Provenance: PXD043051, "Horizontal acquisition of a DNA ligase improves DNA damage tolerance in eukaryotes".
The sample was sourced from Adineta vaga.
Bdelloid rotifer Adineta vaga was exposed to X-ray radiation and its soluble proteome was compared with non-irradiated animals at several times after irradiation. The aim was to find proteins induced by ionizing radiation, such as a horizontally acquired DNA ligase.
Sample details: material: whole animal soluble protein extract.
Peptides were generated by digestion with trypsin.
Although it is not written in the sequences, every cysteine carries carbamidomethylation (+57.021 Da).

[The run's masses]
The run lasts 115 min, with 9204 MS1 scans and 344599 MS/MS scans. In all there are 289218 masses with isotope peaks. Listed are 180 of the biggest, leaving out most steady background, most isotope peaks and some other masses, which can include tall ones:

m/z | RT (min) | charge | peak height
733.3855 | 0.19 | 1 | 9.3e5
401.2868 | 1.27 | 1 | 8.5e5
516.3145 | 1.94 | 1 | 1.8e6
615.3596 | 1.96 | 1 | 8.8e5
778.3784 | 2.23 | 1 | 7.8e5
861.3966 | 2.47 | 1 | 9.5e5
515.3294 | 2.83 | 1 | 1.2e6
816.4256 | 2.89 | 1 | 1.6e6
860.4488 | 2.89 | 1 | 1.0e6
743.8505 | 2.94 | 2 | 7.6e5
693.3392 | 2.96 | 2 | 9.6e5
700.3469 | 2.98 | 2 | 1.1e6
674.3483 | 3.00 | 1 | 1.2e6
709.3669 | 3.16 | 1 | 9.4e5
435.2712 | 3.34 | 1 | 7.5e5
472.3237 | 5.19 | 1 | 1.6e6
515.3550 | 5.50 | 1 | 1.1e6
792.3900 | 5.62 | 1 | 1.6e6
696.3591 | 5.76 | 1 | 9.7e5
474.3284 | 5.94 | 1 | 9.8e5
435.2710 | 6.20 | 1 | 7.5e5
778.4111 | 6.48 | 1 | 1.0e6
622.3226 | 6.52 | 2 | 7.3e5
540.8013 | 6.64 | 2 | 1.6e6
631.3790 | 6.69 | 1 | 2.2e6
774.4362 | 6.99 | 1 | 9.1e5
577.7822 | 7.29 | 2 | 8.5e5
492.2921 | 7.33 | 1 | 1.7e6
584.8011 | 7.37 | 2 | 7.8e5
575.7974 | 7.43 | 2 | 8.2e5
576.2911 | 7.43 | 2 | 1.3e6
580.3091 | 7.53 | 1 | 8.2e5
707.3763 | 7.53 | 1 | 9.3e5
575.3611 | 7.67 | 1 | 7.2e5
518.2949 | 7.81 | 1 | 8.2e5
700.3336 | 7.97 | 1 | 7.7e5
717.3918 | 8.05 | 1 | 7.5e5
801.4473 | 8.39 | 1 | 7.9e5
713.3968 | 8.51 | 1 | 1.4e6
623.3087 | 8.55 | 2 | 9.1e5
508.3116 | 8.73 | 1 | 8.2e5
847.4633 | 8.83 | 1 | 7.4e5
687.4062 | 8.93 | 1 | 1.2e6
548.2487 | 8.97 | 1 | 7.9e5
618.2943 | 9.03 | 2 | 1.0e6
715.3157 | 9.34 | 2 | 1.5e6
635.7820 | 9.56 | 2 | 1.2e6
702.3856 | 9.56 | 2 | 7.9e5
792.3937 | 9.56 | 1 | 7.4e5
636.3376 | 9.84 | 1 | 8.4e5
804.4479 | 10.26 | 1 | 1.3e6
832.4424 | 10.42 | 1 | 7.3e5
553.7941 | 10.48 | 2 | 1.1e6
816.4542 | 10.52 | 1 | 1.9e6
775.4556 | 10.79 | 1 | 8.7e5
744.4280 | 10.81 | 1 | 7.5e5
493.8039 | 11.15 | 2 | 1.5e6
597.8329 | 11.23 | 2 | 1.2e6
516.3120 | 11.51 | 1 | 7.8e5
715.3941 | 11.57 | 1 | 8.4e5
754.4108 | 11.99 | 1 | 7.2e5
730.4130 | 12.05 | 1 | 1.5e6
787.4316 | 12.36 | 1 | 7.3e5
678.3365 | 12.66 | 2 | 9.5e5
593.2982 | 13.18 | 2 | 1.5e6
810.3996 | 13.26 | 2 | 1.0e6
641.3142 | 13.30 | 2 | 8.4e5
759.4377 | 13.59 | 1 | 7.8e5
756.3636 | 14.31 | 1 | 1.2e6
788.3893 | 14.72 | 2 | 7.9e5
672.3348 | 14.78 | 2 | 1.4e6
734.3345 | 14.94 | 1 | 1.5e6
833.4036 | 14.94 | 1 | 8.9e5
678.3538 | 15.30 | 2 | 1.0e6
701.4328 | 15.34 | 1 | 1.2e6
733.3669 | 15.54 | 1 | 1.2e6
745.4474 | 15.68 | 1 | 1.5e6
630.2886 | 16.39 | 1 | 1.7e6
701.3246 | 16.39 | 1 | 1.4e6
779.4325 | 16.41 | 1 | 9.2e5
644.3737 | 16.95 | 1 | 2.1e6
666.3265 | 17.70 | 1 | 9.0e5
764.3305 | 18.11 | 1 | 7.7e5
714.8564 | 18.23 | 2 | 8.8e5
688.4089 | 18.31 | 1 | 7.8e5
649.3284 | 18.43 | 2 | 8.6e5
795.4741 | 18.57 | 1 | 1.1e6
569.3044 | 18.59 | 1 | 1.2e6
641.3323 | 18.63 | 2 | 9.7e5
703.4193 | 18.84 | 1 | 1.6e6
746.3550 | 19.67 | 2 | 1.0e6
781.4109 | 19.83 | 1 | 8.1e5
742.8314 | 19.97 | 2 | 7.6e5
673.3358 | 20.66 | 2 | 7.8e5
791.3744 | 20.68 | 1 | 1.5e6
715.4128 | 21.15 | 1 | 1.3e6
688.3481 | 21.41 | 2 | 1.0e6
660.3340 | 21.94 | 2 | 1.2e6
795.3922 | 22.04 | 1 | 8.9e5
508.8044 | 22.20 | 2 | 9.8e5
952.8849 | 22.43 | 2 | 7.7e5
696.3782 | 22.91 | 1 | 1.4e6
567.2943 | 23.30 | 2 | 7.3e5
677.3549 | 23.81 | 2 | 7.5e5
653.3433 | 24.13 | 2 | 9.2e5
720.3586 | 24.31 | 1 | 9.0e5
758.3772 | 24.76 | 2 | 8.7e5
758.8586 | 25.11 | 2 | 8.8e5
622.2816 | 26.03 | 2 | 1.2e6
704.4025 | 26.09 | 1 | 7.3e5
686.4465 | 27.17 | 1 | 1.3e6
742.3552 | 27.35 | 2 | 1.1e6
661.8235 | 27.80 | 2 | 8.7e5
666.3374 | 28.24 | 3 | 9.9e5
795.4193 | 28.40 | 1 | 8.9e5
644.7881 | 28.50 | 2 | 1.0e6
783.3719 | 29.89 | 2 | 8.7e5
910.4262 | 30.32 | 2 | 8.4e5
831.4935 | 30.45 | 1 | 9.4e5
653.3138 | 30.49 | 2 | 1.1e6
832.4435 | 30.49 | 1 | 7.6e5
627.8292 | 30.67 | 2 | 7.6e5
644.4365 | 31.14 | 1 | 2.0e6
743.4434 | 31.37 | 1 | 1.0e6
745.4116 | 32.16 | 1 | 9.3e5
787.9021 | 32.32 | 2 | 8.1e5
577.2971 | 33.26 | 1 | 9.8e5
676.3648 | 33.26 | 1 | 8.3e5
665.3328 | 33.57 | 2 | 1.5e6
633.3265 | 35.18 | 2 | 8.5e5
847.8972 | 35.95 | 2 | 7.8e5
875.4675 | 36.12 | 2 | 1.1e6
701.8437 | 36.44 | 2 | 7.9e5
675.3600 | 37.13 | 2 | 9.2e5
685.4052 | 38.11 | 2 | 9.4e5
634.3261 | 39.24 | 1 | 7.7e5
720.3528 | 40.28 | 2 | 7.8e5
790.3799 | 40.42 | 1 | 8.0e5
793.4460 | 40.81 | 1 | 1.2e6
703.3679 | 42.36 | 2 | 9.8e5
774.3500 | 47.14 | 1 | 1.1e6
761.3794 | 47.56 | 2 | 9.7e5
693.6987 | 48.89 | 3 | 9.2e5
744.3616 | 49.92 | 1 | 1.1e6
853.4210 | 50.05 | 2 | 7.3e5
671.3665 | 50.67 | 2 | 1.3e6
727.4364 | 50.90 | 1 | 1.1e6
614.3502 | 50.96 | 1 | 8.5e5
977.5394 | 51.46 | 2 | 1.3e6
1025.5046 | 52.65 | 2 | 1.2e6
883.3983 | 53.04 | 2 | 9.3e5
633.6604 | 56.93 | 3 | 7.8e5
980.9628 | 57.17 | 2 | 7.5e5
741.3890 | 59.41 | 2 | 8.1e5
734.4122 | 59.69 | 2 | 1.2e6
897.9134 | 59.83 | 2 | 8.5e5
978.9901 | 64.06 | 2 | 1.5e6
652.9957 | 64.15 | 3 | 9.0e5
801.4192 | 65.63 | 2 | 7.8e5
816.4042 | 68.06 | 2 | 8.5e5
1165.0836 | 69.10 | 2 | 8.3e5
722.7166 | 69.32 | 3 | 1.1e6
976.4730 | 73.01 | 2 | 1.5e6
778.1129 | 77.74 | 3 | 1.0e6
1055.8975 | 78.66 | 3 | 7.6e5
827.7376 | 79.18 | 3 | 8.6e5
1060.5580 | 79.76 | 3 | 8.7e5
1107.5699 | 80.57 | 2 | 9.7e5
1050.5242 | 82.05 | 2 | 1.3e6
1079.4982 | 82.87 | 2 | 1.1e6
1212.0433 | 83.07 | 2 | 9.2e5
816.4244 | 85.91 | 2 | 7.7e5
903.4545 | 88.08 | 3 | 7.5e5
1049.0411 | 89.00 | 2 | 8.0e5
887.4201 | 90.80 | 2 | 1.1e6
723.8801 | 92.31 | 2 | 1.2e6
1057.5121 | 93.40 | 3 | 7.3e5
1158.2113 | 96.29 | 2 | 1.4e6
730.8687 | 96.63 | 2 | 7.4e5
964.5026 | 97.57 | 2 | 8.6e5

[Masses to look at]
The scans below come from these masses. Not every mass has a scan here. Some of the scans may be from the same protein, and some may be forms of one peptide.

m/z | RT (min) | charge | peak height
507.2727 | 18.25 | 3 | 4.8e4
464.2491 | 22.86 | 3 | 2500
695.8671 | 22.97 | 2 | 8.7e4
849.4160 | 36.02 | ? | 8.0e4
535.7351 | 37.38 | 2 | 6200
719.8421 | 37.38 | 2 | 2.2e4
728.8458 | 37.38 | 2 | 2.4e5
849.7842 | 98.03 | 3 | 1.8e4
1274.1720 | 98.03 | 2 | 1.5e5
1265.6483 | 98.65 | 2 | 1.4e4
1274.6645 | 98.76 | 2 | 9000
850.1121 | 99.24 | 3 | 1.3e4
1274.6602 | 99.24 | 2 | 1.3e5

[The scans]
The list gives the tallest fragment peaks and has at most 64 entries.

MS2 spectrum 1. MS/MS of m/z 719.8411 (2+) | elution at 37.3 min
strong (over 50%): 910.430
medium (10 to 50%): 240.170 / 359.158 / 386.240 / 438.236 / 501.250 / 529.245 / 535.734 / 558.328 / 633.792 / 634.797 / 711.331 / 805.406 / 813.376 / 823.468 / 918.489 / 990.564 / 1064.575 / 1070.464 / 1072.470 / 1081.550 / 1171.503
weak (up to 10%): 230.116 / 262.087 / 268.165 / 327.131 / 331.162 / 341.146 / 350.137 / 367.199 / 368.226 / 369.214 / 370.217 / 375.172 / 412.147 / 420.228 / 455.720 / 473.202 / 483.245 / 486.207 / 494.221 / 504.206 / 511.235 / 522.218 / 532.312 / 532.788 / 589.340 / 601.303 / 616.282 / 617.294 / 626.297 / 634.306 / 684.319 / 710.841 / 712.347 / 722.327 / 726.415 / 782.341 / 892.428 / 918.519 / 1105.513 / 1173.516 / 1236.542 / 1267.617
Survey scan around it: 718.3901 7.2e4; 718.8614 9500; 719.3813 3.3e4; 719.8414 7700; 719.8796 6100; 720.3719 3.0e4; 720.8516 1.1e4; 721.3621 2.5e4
Candidates:
1) AT[-18.0106]ITCPPDYAYGK	80%
2) ATIT[-18.0106]CPPDYAYGK	5%
Same sequence; the site is what is uncertain.
Peak identities for the first candidate: 367.199 (y3+ +YGK) | 438.236 (y4+ +A) | 601.303 (y5+ +Y) | 813.376 (y7+ +PD) | 910.430 (y8+ +P) | 455.720 (y8++) | 1070.464 (y9+ +C) | 535.734 (y9++) | 1171.503 (y10+ +T) | 684.319 (y12++ +T[-18.0106]I) | 268.165 (b3+ +AT[-18.0106]I) | 369.214 (b4+ +T) | 529.245 (b5+ +C) | 626.297 (b6+ +P) | 1072.470 (b10+) | 892.428 (y8-H2O+) | 633.792 (y11-H2O++) | 511.235 (b5-H2O+) | 240.170 (a3+) | 501.250 (a5+) | 711.331 (p-NH3++) | 262.087 (int. TC) | 350.137 (int. DYA) | 375.172 (int. ITC) | 473.202 (int. PPDY)

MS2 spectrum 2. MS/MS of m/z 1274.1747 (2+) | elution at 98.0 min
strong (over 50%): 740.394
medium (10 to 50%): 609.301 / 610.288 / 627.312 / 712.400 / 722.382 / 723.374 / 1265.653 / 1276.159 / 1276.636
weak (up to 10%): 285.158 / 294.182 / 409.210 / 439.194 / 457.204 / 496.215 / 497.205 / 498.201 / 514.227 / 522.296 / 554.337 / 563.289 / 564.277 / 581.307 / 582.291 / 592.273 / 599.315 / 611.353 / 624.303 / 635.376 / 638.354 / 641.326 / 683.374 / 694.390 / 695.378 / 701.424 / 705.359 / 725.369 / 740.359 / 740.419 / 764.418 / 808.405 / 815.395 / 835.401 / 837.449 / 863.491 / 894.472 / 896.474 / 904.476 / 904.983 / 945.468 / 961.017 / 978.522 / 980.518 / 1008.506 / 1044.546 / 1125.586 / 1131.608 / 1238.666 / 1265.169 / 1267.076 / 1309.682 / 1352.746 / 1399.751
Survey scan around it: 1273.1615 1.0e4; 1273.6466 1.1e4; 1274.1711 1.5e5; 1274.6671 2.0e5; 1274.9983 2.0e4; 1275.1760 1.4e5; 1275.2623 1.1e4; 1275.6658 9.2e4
Candidates:
1) EGVGNGLIPGNSTLIFDVELLDFK	50%
2) EGVGNGLIPGNSTLLFDVELLDFK	50%
The sequence fits with Ile and with Leu.
Peak identities for the first candidate: 294.182 (y2+ +FK) | 409.210 (y3+ +D) | 522.296 (y4+ +L) | 635.376 (y5+ +L) | 764.418 (y6+ +E) | 863.491 (y7+ +V) | 978.522 (y8+ +D) | 1125.586 (y9+ +F) | 1238.666 (y10+ +I) | 904.476 (y16++) | 961.017 (y17++ +I) | 1131.608 (y21++) | 457.204 (b5+) | 514.227 (b6+ +G) | 627.312 (b7+ +L) | 740.394 (b8+ +I) | 837.449 (b9+ +P) | 894.472 (b10+ +G) | 1008.506 (b11+ +N) | 1309.682 (b14+ +STL) | 439.194 (b5-H2O+) | 496.215 (b6-H2O+) | 497.205 (b6-NH3+) | 609.301 (b7-H2O+) | 610.288 (b7-NH3+) | 722.382 (b8-H2O+) | 723.374 (b8-NH3+) | 599.315 (a7+) | 712.400 (a8+) | 980.518 (a11+) | 1265.169 (p-H2O++) | 1265.653 (p-NH3++) | 285.158 (int. NGL)

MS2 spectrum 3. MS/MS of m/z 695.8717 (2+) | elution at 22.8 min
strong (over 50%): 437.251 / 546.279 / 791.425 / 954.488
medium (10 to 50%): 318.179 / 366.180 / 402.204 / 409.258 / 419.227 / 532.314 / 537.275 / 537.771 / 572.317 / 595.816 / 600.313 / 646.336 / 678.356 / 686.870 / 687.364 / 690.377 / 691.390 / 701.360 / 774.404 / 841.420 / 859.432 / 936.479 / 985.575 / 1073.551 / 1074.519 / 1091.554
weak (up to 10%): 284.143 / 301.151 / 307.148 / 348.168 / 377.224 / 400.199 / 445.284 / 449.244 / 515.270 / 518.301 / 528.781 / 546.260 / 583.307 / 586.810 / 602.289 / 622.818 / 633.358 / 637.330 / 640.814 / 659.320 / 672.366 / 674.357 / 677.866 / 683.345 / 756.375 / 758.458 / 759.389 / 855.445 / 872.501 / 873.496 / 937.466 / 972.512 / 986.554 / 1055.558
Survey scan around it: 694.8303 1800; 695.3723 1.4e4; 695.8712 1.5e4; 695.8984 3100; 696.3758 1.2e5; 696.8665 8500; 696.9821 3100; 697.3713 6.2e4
Candidates:
1) VTVHYTGTLTNGK	99%
Peak identities: 318.179 (y3+ +NGK) | 419.227 (y4+ +T) | 532.314 (y5+ +L) | 633.358 (y6+ +T) | 690.377 (y7+ +G) | 791.425 (y8+ +T) | 954.488 (y9+ +Y) | 1091.554 (y10+ +H) | 546.279 (y10++) | 595.816 (y11++ +V) | 646.336 (y12++ +T) | 437.251 (b4+) | 600.313 (b5+ +Y) | 701.360 (b6+ +T) | 859.432 (b8+ +GT) | 972.512 (b9+ +L) | 1073.551 (b10+ +T) | 537.275 (b10++) | 622.818 (b12++ +NG) | 301.151 (y3-NH3+) | 402.204 (y4-NH3+) | 672.366 (y7-H2O+) | 774.404 (y8-NH3+) | 936.479 (y9-H2O+) | 937.466 (y9-NH3+) | 1074.519 (y10-NH3+) | 537.771 (y10-NH3++) | 586.810 (y11-H2O++) | 637.330 (y12-H2O++) | 683.345 (b6-H2O+) | 841.420 (b8-H2O+) | 1055.558 (b10-H2O+) | 409.258 (a4+) | 572.317 (a5+) | 686.870 (p-H2O++) | 687.364 (p-NH3++) | 400.199 (int. VHY)

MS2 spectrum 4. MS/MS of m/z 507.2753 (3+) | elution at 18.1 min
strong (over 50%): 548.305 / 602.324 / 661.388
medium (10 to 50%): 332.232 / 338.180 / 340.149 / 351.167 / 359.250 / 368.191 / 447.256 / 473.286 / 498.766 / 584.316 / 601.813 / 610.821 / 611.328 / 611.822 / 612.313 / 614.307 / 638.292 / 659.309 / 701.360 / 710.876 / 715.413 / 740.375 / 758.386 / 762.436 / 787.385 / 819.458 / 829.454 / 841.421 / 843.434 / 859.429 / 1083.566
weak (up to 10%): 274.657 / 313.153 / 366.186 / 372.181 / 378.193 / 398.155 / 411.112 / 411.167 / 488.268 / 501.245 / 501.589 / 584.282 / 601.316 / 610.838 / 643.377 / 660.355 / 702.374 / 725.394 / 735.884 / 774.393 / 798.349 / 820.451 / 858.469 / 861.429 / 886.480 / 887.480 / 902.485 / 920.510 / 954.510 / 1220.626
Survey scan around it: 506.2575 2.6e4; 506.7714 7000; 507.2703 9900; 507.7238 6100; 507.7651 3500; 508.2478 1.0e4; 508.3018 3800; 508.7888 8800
Compared with scan 3, this peptide measures about 129.08 Da heavier. Shared peaks include that scan's b6+ and b8+. Moved by the same mass: scan 3's y3+ to 447.256 (y4+ here), y4+ to 548.305 (y5+ here), y5+ to 661.388 (y6+ here), y6+ to 762.436 (y7+ here), y7+ to 819.458 (y8+ here).
Candidates:
1) VTVHYTGTLTN[+0.9840]GKK	95%
Peak identities: 332.232 (y3+ +GKK) | 447.256 (y4+ +N[+0.9840]) | 548.305 (y5+ +T) | 274.657 (y5++) | 661.388 (y6+ +L) | 762.436 (y7+ +T) | 819.458 (y8+ +G) | 920.510 (y9+ +T) | 1083.566 (y10+ +Y) | 1220.626 (y11+ +H) | 610.821 (y11++) | 660.355 (y12++ +V) | 710.876 (y13++ +T) | 701.360 (b6+) | 758.386 (b7+ +G) | 859.429 (b8+ +T) | 643.377 (y6-H2O+) | 902.485 (y9-H2O+) | 601.813 (y11-H2O++) | 702.374 (y13-NH3++) | 740.375 (b7-H2O+) | 841.421 (b8-H2O+) | 954.510 (b9-H2O+) | 614.307 (b12-H2O++) | 338.180 (int. TVH) | 501.245 (int. TVHY)

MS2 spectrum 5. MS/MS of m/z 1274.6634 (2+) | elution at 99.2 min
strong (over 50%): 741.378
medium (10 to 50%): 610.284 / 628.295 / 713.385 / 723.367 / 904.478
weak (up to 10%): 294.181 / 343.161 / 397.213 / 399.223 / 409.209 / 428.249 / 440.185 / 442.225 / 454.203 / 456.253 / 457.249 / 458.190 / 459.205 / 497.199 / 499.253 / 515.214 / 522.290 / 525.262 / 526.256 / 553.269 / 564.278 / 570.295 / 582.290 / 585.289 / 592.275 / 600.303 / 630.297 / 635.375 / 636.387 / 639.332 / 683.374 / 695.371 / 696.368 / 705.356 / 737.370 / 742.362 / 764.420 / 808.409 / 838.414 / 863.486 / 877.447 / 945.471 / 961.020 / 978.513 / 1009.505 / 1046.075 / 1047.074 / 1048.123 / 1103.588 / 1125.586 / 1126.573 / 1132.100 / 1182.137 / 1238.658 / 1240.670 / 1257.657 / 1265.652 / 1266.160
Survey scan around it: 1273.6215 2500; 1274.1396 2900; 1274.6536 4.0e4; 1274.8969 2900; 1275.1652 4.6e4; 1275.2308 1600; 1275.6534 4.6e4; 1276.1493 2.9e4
Candidates:
1) EGVGN[+0.9840]GLIPGNSTLIFDVELLDFK	50%
2) EGVGN[+0.9840]GLIPGNSTLLFDVELLDFK	50%
The sequence fits with Ile and with Leu.
Peak identities for the first candidate: 294.181 (y2+ +FK) | 409.209 (y3+ +D) | 522.290 (y4+ +L) | 635.375 (y5+ +L) | 764.420 (y6+ +E) | 863.486 (y7+ +V) | 978.513 (y8+ +D) | 1125.586 (y9+ +F) | 1238.658 (y10+ +I) | 904.478 (y16++) | 961.020 (y17++ +I) | 1046.075 (y19++ +GL) | 1103.588 (y20++ +N[+0.9840]) | 1132.100 (y21++ +G) | 343.161 (b4+) | 458.190 (b5+ +N[+0.9840]) | 515.214 (b6+ +G) | 628.295 (b7+ +L) | 741.378 (b8+ +I) | 1009.505 (b11+ +PGN) | 440.185 (b5-H2O+) | 497.199 (b6-H2O+) | 610.284 (b7-H2O+) | 723.367 (b8-H2O+) | 877.447 (b10-H2O+) | 600.303 (a7+) | 713.385 (a8+) | 1265.652 (p-H2O++) | 1266.160 (p-NH3++) | 399.223 (int. N[+0.9840]GLI)

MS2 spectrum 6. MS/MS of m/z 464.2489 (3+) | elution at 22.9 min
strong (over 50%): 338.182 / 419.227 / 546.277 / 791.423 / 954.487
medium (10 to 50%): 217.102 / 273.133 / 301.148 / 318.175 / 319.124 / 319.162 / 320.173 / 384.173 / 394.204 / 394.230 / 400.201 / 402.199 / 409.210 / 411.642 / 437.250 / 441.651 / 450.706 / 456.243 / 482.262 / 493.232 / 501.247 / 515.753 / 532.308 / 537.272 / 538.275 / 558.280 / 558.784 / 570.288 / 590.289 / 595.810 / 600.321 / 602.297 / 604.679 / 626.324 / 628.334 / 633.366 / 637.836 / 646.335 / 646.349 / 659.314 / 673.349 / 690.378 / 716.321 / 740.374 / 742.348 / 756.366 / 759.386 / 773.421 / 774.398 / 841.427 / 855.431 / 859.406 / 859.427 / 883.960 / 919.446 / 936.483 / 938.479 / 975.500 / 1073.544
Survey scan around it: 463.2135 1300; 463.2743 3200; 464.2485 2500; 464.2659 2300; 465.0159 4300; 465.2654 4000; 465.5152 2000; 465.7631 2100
The same neutral mass as scan 3, in a different charge state and at about the same time. Recurring here: that scan's y4+, y5+, y7+, y8+, y9+, y10++, y11++ and y12++.
Candidates:
1) VTVHYTGTLTNGK	99%
Peak identities: 318.175 (y3+ +NGK) | 419.227 (y4+ +T) | 532.308 (y5+ +L) | 690.378 (y7+ +GT) | 791.423 (y8+ +T) | 954.487 (y9+ +Y) | 546.277 (y10++ +H) | 595.810 (y11++ +V) | 646.335 (y12++ +T) | 437.250 (b4+) | 600.321 (b5+ +Y) | 859.427 (b8+ +TGT) | 301.148 (y3-NH3+) | 402.199 (y4-NH3+) | 673.349 (y7-NH3+) | 773.421 (y8-H2O+) | 774.398 (y8-NH3+) | 936.483 (y9-H2O+) | 537.272 (y10-H2O++) | 740.374 (b7-H2O+) | 841.427 (b8-H2O+) | 320.173 (int. TVH-H2O) | 338.182 (int. TVH) | 501.247 (int. TVHY)

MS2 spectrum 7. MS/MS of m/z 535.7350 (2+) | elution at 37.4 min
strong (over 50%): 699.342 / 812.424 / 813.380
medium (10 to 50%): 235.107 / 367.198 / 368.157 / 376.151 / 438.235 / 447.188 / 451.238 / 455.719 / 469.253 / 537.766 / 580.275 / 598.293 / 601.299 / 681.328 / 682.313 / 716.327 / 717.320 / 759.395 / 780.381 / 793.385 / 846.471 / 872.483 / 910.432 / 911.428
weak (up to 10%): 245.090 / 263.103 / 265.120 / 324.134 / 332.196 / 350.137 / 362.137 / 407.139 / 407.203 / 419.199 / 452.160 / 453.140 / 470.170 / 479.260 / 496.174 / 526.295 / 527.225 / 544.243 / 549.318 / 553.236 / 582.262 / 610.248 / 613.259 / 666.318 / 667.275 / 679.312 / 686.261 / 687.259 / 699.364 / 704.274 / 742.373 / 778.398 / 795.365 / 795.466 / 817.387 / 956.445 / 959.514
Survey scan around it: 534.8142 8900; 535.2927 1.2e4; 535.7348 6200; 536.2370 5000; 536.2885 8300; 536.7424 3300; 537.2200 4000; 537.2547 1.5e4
Candidates:
1) CPPDYAYGK	99%
Peak identities: 367.198 (y3+ +YGK) | 438.235 (y4+ +A) | 601.299 (y5+ +Y) | 716.327 (y6+ +D) | 813.380 (y7+ +P) | 910.432 (y8+ +P) | 455.719 (y8++) | 470.170 (b4+) | 704.274 (b6+ +YA) | 795.365 (y7-H2O+) | 452.160 (b4-H2O+) | 686.261 (b6-H2O+) | 527.225 (p-NH3++) | 350.137 (int. DYA) | 376.151 (int. PDY) | 447.188 (int. PDYA) | 544.243 (int. PPDYA) | 610.248 (int. PDYAY) | 667.275 (int. PDYAYG) | 911.428 (y8+ isotope)

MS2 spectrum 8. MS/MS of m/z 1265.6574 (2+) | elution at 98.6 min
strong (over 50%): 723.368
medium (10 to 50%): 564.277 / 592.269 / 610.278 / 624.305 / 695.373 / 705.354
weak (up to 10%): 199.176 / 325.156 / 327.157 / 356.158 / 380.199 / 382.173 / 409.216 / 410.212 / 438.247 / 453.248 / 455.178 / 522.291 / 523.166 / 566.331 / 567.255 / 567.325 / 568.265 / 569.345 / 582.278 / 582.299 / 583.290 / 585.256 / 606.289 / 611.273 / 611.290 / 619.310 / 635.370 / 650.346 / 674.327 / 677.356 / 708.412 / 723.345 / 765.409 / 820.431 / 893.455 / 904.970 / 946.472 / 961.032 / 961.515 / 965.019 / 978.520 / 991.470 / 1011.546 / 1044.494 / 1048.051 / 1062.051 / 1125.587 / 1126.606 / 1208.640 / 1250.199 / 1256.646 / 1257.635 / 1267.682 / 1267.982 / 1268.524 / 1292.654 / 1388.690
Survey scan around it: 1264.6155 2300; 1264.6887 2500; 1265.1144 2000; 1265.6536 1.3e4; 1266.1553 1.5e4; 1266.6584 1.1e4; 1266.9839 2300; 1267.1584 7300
Candidates:
1) EGVGN[-17.0265]GLIPGNSTLIFDVELLDFK	20%
2) EGVGN[-17.0265]GLIPGNSTLLFDVELLDFK	20%
The sequence fits with Ile and with Leu.
Peak identities for the first candidate: 409.216 (y3+ +DFK) | 522.291 (y4+ +L) | 635.370 (y5+ +L) | 978.520 (y8+ +DVE) | 1125.587 (y9+ +F) | 961.032 (y17++) | 610.278 (b7+) | 723.368 (b8+ +I) | 820.431 (b9+ +P) | 991.470 (b11+ +GN) | 1292.654 (b14+ +STL) | 325.156 (b4-H2O+) | 592.269 (b7-H2O+) | 705.354 (b8-H2O+) | 1388.690 (b15-NH3+) | 695.373 (a8+) | 1256.646 (p-H2O++) | 356.158 (int. PGNS)

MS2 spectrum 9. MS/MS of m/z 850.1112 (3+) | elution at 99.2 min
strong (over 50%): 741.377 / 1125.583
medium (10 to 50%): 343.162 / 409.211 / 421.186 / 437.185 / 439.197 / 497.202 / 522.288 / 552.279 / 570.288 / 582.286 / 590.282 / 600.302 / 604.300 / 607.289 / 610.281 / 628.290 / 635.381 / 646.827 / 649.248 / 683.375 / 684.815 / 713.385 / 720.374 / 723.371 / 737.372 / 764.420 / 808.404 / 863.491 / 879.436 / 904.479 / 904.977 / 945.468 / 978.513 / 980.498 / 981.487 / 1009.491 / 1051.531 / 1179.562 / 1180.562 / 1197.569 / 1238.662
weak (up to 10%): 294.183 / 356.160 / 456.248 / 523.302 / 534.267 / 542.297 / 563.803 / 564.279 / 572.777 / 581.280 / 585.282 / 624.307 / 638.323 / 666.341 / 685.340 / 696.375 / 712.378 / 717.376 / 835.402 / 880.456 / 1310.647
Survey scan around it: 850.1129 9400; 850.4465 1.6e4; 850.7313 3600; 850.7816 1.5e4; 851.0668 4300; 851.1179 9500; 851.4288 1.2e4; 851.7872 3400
Candidates:
1) EGVGN[+0.9840]GLIPGNSTLIFDVELLDFK	45%
2) EGVGN[+0.9840]GLIPGNSTLLFDVELLDFK	45%
The sequence fits with Ile and with Leu.
Peak identities for the first candidate: 294.183 (y2+ +FK) | 409.211 (y3+ +D) | 522.288 (y4+ +L) | 635.381 (y5+ +L) | 764.420 (y6+ +E) | 863.491 (y7+ +V) | 978.513 (y8+ +D) | 1125.583 (y9+ +F) | 1238.662 (y10+ +I) | 904.479 (y16++) | 343.162 (b4+) | 628.290 (b7+ +N[+0.9840]GL) | 741.377 (b8+ +I) | 1009.491 (b11+ +PGN) | 1197.569 (b13+ +ST) | 1310.647 (b14+ +L) | 497.202 (b6-H2O+) | 610.281 (b7-H2O+) | 723.371 (b8-H2O+) | 1179.562 (b13-H2O+) | 1180.562 (b13-NH3+) | 600.302 (a7+) | 713.385 (a8+) | 570.288 (int. PGNSTL) | 904.977 (y16++ isotope)

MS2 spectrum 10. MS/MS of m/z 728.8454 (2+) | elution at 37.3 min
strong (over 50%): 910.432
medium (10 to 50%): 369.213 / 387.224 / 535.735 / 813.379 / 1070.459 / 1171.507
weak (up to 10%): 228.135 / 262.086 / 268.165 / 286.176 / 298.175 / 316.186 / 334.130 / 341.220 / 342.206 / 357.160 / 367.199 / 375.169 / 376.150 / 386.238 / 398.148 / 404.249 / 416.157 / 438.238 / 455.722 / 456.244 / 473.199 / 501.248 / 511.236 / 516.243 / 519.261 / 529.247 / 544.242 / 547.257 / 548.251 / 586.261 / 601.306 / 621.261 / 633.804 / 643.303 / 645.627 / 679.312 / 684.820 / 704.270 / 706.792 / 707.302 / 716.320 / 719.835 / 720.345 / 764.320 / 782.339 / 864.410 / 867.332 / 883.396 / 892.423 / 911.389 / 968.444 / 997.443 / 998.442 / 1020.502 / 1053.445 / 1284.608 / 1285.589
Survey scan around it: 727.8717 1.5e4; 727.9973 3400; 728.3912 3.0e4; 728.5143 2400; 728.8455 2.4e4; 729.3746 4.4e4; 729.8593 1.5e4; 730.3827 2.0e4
Compared with scan 7, the neutral mass is about 386.22 Da heavier. The two peak together, so the shorter may have broken off the longer in the ion source. The peaks in common include that scan's y3+, y4+, y5+, y6+, y7+, y8+ and y8++.
Candidates:
1) ATITCPPDYAYGK	99%
Peak identities: 367.199 (y3+ +YGK) | 438.238 (y4+ +A) | 601.306 (y5+ +Y) | 716.320 (y6+ +D) | 813.379 (y7+ +P) | 910.432 (y8+ +P) | 455.722 (y8++) | 1070.459 (y9+ +C) | 535.735 (y9++) | 1171.507 (y10+ +T) | 586.261 (y10++) | 1284.608 (y11+ +I) | 286.176 (b3+ +ATI) | 387.224 (b4+ +T) | 547.257 (b5+ +C) | 892.423 (y8-H2O+) | 1053.445 (y9-NH3+) | 633.804 (y11-H2O++) | 684.820 (y12-NH3++) | 268.165 (b3-H2O+) | 369.213 (b4-H2O+) | 529.247 (b5-H2O+) | 519.261 (a5+) | 719.835 (p-H2O++) | 262.086 (int. TC) | 298.175 (int. TIT-H2O) | 316.186 (int. TIT) | 357.160 (int. ITC-H2O) | 375.169 (int. ITC) | 376.150 (int. PDY) | 544.242 (int. PPDYA) | 707.302 (int. PPDYAY)

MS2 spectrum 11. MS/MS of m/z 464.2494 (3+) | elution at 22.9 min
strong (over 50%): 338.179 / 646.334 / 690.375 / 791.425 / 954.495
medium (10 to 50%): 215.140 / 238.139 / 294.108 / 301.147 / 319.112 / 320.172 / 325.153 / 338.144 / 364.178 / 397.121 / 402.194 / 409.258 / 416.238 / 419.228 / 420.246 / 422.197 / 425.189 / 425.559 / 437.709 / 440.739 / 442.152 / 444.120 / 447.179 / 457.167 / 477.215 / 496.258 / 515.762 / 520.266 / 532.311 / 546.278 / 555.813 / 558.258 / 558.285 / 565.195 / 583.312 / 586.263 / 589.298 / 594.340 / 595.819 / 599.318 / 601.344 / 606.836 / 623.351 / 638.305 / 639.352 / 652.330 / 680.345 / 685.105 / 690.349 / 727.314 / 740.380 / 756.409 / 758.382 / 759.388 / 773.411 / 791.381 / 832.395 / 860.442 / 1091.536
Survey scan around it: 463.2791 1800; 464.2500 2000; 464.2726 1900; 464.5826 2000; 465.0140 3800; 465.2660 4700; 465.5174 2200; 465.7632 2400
The same precursor as scan 6 and at about the same time. Shared peaks include that scan's y4+, y5+, y7+, y8+, y9+, y10++, y11++ and y12++.
Candidates:
1) VTVHYTGTLTNGK	99%
Peak identities: 419.228 (y4+) | 532.311 (y5+ +L) | 690.375 (y7+ +GT) | 791.425 (y8+ +T) | 954.495 (y9+ +Y) | 1091.536 (y10+ +H) | 546.278 (y10++) | 595.819 (y11++ +V) | 646.334 (y12++ +T) | 758.382 (b7+) | 301.147 (y3-NH3+) | 402.194 (y4-NH3+) | 773.411 (y8-H2O+) | 740.380 (b7-H2O+) | 320.172 (int. TVH-H2O) | 338.179 (int. TVH)

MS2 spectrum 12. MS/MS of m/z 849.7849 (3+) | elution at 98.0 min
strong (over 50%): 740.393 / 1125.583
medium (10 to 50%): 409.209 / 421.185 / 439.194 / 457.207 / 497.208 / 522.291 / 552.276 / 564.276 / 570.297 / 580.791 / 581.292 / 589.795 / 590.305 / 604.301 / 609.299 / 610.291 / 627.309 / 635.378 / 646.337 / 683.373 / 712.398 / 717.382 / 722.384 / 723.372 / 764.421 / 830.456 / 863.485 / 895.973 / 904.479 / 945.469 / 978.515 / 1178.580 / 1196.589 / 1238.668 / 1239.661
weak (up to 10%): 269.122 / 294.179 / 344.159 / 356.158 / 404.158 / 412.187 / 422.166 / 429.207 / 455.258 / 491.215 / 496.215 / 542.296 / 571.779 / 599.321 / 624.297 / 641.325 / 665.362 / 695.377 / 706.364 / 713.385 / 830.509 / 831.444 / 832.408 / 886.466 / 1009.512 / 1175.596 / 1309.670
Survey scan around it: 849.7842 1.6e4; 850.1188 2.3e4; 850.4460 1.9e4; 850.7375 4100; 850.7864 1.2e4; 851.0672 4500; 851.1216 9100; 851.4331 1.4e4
Candidates:
1) EGVGNGLIPGNSTLIFDVELLDFK	50%
2) EGVGNGLIPGNSTLLFDVELLDFK	50%
The sequence fits with Ile and with Leu.
Peak identities for the first candidate: 294.179 (y2+ +FK) | 409.209 (y3+ +D) | 522.291 (y4+ +L) | 635.378 (y5+ +L) | 764.421 (y6+ +E) | 863.485 (y7+ +V) | 978.515 (y8+ +D) | 1125.583 (y9+ +F) | 1238.668 (y10+ +I) | 904.479 (y16++) | 457.207 (b5+) | 627.309 (b7+ +GL) | 740.393 (b8+ +I) | 1196.589 (b13+) | 1309.670 (b14+ +L) | 895.973 (y16-NH3++) | 439.194 (b5-H2O+) | 496.215 (b6-H2O+) | 609.299 (b7-H2O+) | 610.291 (b7-NH3+) | 722.384 (b8-H2O+) | 723.372 (b8-NH3+) | 1178.580 (b13-H2O+) | 429.207 (a5+) | 712.398 (a8+) | 269.122 (int. PGN) | 356.158 (int. PGNS) | 491.215 (int. FDVE) | 1239.661 (y10+ isotope)

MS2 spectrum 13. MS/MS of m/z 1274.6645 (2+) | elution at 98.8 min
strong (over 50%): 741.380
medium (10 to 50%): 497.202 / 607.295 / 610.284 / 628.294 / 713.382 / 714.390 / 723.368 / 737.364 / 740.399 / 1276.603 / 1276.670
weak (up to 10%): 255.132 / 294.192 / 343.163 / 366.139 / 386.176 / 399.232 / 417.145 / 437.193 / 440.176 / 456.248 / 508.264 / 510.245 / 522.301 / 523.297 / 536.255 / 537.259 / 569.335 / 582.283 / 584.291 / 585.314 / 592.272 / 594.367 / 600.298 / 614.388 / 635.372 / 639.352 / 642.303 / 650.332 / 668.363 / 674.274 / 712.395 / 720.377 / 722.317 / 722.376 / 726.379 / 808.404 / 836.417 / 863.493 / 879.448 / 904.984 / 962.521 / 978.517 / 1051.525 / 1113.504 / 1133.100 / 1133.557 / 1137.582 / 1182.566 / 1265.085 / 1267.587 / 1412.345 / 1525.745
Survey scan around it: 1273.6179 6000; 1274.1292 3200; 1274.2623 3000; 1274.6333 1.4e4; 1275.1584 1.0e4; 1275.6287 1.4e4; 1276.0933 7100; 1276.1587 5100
Candidates:
1) EGVGN[+0.9840]GLIPGNSTLIFDVELLDFK	45%
2) EGVGN[+0.9840]GLIPGNSTLLFDVELLDFK	45%
The sequence fits with Ile and with Leu.
Peak identities for the first candidate: 522.301 (y4+) | 635.372 (y5+ +L) | 863.493 (y7+ +VE) | 978.517 (y8+ +D) | 343.163 (b4+) | 628.294 (b7+ +N[+0.9840]GL) | 741.380 (b8+ +I) | 440.176 (b5-H2O+) | 497.202 (b6-H2O+) | 610.284 (b7-H2O+) | 723.368 (b8-H2O+) | 600.298 (a7+) | 713.382 (a8+)

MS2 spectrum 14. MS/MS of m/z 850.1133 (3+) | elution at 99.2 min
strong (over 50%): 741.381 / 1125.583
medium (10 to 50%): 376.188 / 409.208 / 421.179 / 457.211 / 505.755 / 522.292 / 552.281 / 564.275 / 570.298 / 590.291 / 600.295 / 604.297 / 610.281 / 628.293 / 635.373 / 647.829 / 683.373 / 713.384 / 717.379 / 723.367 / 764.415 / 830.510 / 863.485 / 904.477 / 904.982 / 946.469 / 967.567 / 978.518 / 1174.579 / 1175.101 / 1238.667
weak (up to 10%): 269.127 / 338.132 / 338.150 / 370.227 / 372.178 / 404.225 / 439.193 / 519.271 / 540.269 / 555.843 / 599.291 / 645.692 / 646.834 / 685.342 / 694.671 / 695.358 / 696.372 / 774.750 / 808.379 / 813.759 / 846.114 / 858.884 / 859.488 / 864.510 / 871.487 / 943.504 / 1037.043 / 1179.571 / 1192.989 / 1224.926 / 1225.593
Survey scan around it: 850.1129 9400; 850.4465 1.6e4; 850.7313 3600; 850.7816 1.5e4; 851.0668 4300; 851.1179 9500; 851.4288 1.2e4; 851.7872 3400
Candidates:
1) EGVGN[+0.9840]GLIPGNSTLIFDVELLDFK	35%
2) EGVGN[+0.9840]GLIPGNSTLLFDVELLDFK	35%
The sequence fits with Ile and with Leu.
Peak identities for the first candidate: 409.208 (y3+ +DFK) | 522.292 (y4+ +L) | 635.373 (y5+ +L) | 764.415 (y6+ +E) | 863.485 (y7+ +V) | 978.518 (y8+ +D) | 1125.583 (y9+ +F) | 1238.667 (y10+ +I) | 904.477 (y16++) | 628.293 (b7+) | 741.381 (b8+ +I) | 610.281 (b7-H2O+) | 723.367 (b8-H2O+) | 1179.571 (b13-H2O+) | 600.295 (a7+) | 713.384 (a8+) | 376.188 (int. IFD) | 904.982 (y16++ isotope)

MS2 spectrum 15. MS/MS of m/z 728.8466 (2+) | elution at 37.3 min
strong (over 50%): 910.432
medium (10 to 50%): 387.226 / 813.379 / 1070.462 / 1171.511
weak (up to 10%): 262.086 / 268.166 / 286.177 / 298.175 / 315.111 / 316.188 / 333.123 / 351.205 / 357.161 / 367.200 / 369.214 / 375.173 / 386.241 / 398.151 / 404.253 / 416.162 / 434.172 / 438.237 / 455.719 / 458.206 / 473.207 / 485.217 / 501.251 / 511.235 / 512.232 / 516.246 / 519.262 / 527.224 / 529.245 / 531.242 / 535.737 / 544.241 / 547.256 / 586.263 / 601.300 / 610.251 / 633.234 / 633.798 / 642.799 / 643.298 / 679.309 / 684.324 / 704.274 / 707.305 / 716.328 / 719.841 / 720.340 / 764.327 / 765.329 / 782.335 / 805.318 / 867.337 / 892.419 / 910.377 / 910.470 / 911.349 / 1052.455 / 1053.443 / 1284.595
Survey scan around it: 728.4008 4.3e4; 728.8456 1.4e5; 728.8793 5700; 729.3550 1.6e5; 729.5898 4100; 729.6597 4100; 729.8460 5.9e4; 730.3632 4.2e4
Same precursor as scan 10 and at about the same time. Recurring here: scan 10's y7+, y8+, y8++, y9+, y9++, y10+, y10++ and y11+.
Candidates:
1) ATITCPPDYAYGK	99%
Peak identities: 367.200 (y3+ +YGK) | 438.237 (y4+ +A) | 601.300 (y5+ +Y) | 716.328 (y6+ +D) | 813.379 (y7+ +P) | 910.432 (y8+ +P) | 455.719 (y8++) | 1070.462 (y9+ +C) | 535.737 (y9++) | 1171.511 (y10+ +T) | 586.263 (y10++) | 1284.595 (y11+ +I) | 642.799 (y11++) | 286.177 (b3+ +ATI) | 387.226 (b4+ +T) | 547.256 (b5+ +C) | 892.419 (y8-H2O+) | 1052.455 (y9-H2O+) | 1053.443 (y9-NH3+) | 527.224 (y9-NH3++) | 633.798 (y11-H2O++) | 684.324 (y12-H2O++) | 268.166 (b3-H2O+) | 369.214 (b4-H2O+) | 529.245 (b5-H2O+) | 519.262 (a5+) | 719.841 (p-H2O++) | 262.086 (int. TC) | 298.175 (int. TIT-H2O) | 316.188 (int. TIT) | 357.161 (int. ITC-H2O) | 375.173 (int. ITC) | 473.207 (int. PPDY) | 544.241 (int. PPDYA) | 610.251 (int. PDYAY) | 707.305 (int. PPDYAY) | 643.298 (y11++ isotope) | 720.340 (p-H2O++ isotope)

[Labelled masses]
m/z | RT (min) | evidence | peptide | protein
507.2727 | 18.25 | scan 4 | VTVHYTGTLTN[+0.9840]GKK | peptidylprolyl isomerase (A0A815T4J7)
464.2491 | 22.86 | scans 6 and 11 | VTVHYTGTLTNGK | peptidylprolyl isomerase (A0A815T4J7)
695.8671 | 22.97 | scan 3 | VTVHYTGTLTNGK | peptidylprolyl isomerase (A0A815T4J7)
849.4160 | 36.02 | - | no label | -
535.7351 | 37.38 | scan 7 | CPPDYAYGK | a variant or close relative of peptidylprolyl isomerase (A0A815T4J7)
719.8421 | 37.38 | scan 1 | AT[-18.0106]ITCPPDYAYGK (site uncertain) | a variant or close relative of peptidylprolyl isomerase (A0A815T4J7)
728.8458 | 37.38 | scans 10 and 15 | ATITCPPDYAYGK | a variant or close relative of peptidylprolyl isomerase (A0A815T4J7)
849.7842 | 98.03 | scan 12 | EGVGNGLIPGNSTLIFDVELLDFK (I or L uncertain) | a variant or close relative of peptidylprolyl isomerase (A0A815T4J7)
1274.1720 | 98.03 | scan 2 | EGVGNGLIPGNSTLIFDVELLDFK (I or L uncertain) | a variant or close relative of peptidylprolyl isomerase (A0A815T4J7)
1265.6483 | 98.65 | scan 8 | EGVGN[-17.0265]GLIPGNSTLIFDVELLDFK (only a guess) | a variant or close relative of peptidylprolyl isomerase (A0A815T4J7), if the peptide is right
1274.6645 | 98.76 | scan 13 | EGVGN[+0.9840]GLIPGNSTLIFDVELLDFK (I or L uncertain) | a variant or close relative of peptidylprolyl isomerase (A0A815T4J7)
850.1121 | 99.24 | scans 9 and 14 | EGVGN[+0.9840]GLIPGNSTLIFDVELLDFK (I or L uncertain) | a variant or close relative of peptidylprolyl isomerase (A0A815T4J7)
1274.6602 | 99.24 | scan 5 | EGVGN[+0.9840]GLIPGNSTLIFDVELLDFK (I or L uncertain) | a variant or close relative of peptidylprolyl isomerase (A0A815T4J7)

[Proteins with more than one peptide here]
- Scans 1, 2, 3, 4, 5, 6, 7, 9, 10, 11, 12, 13 and 15: 5 peptides of peptidylprolyl isomerase (BJG266_LOCUS43094, A0A815T4J7, Adineta steineri) or of its close relatives. Scans 8 and 14 may belong here too.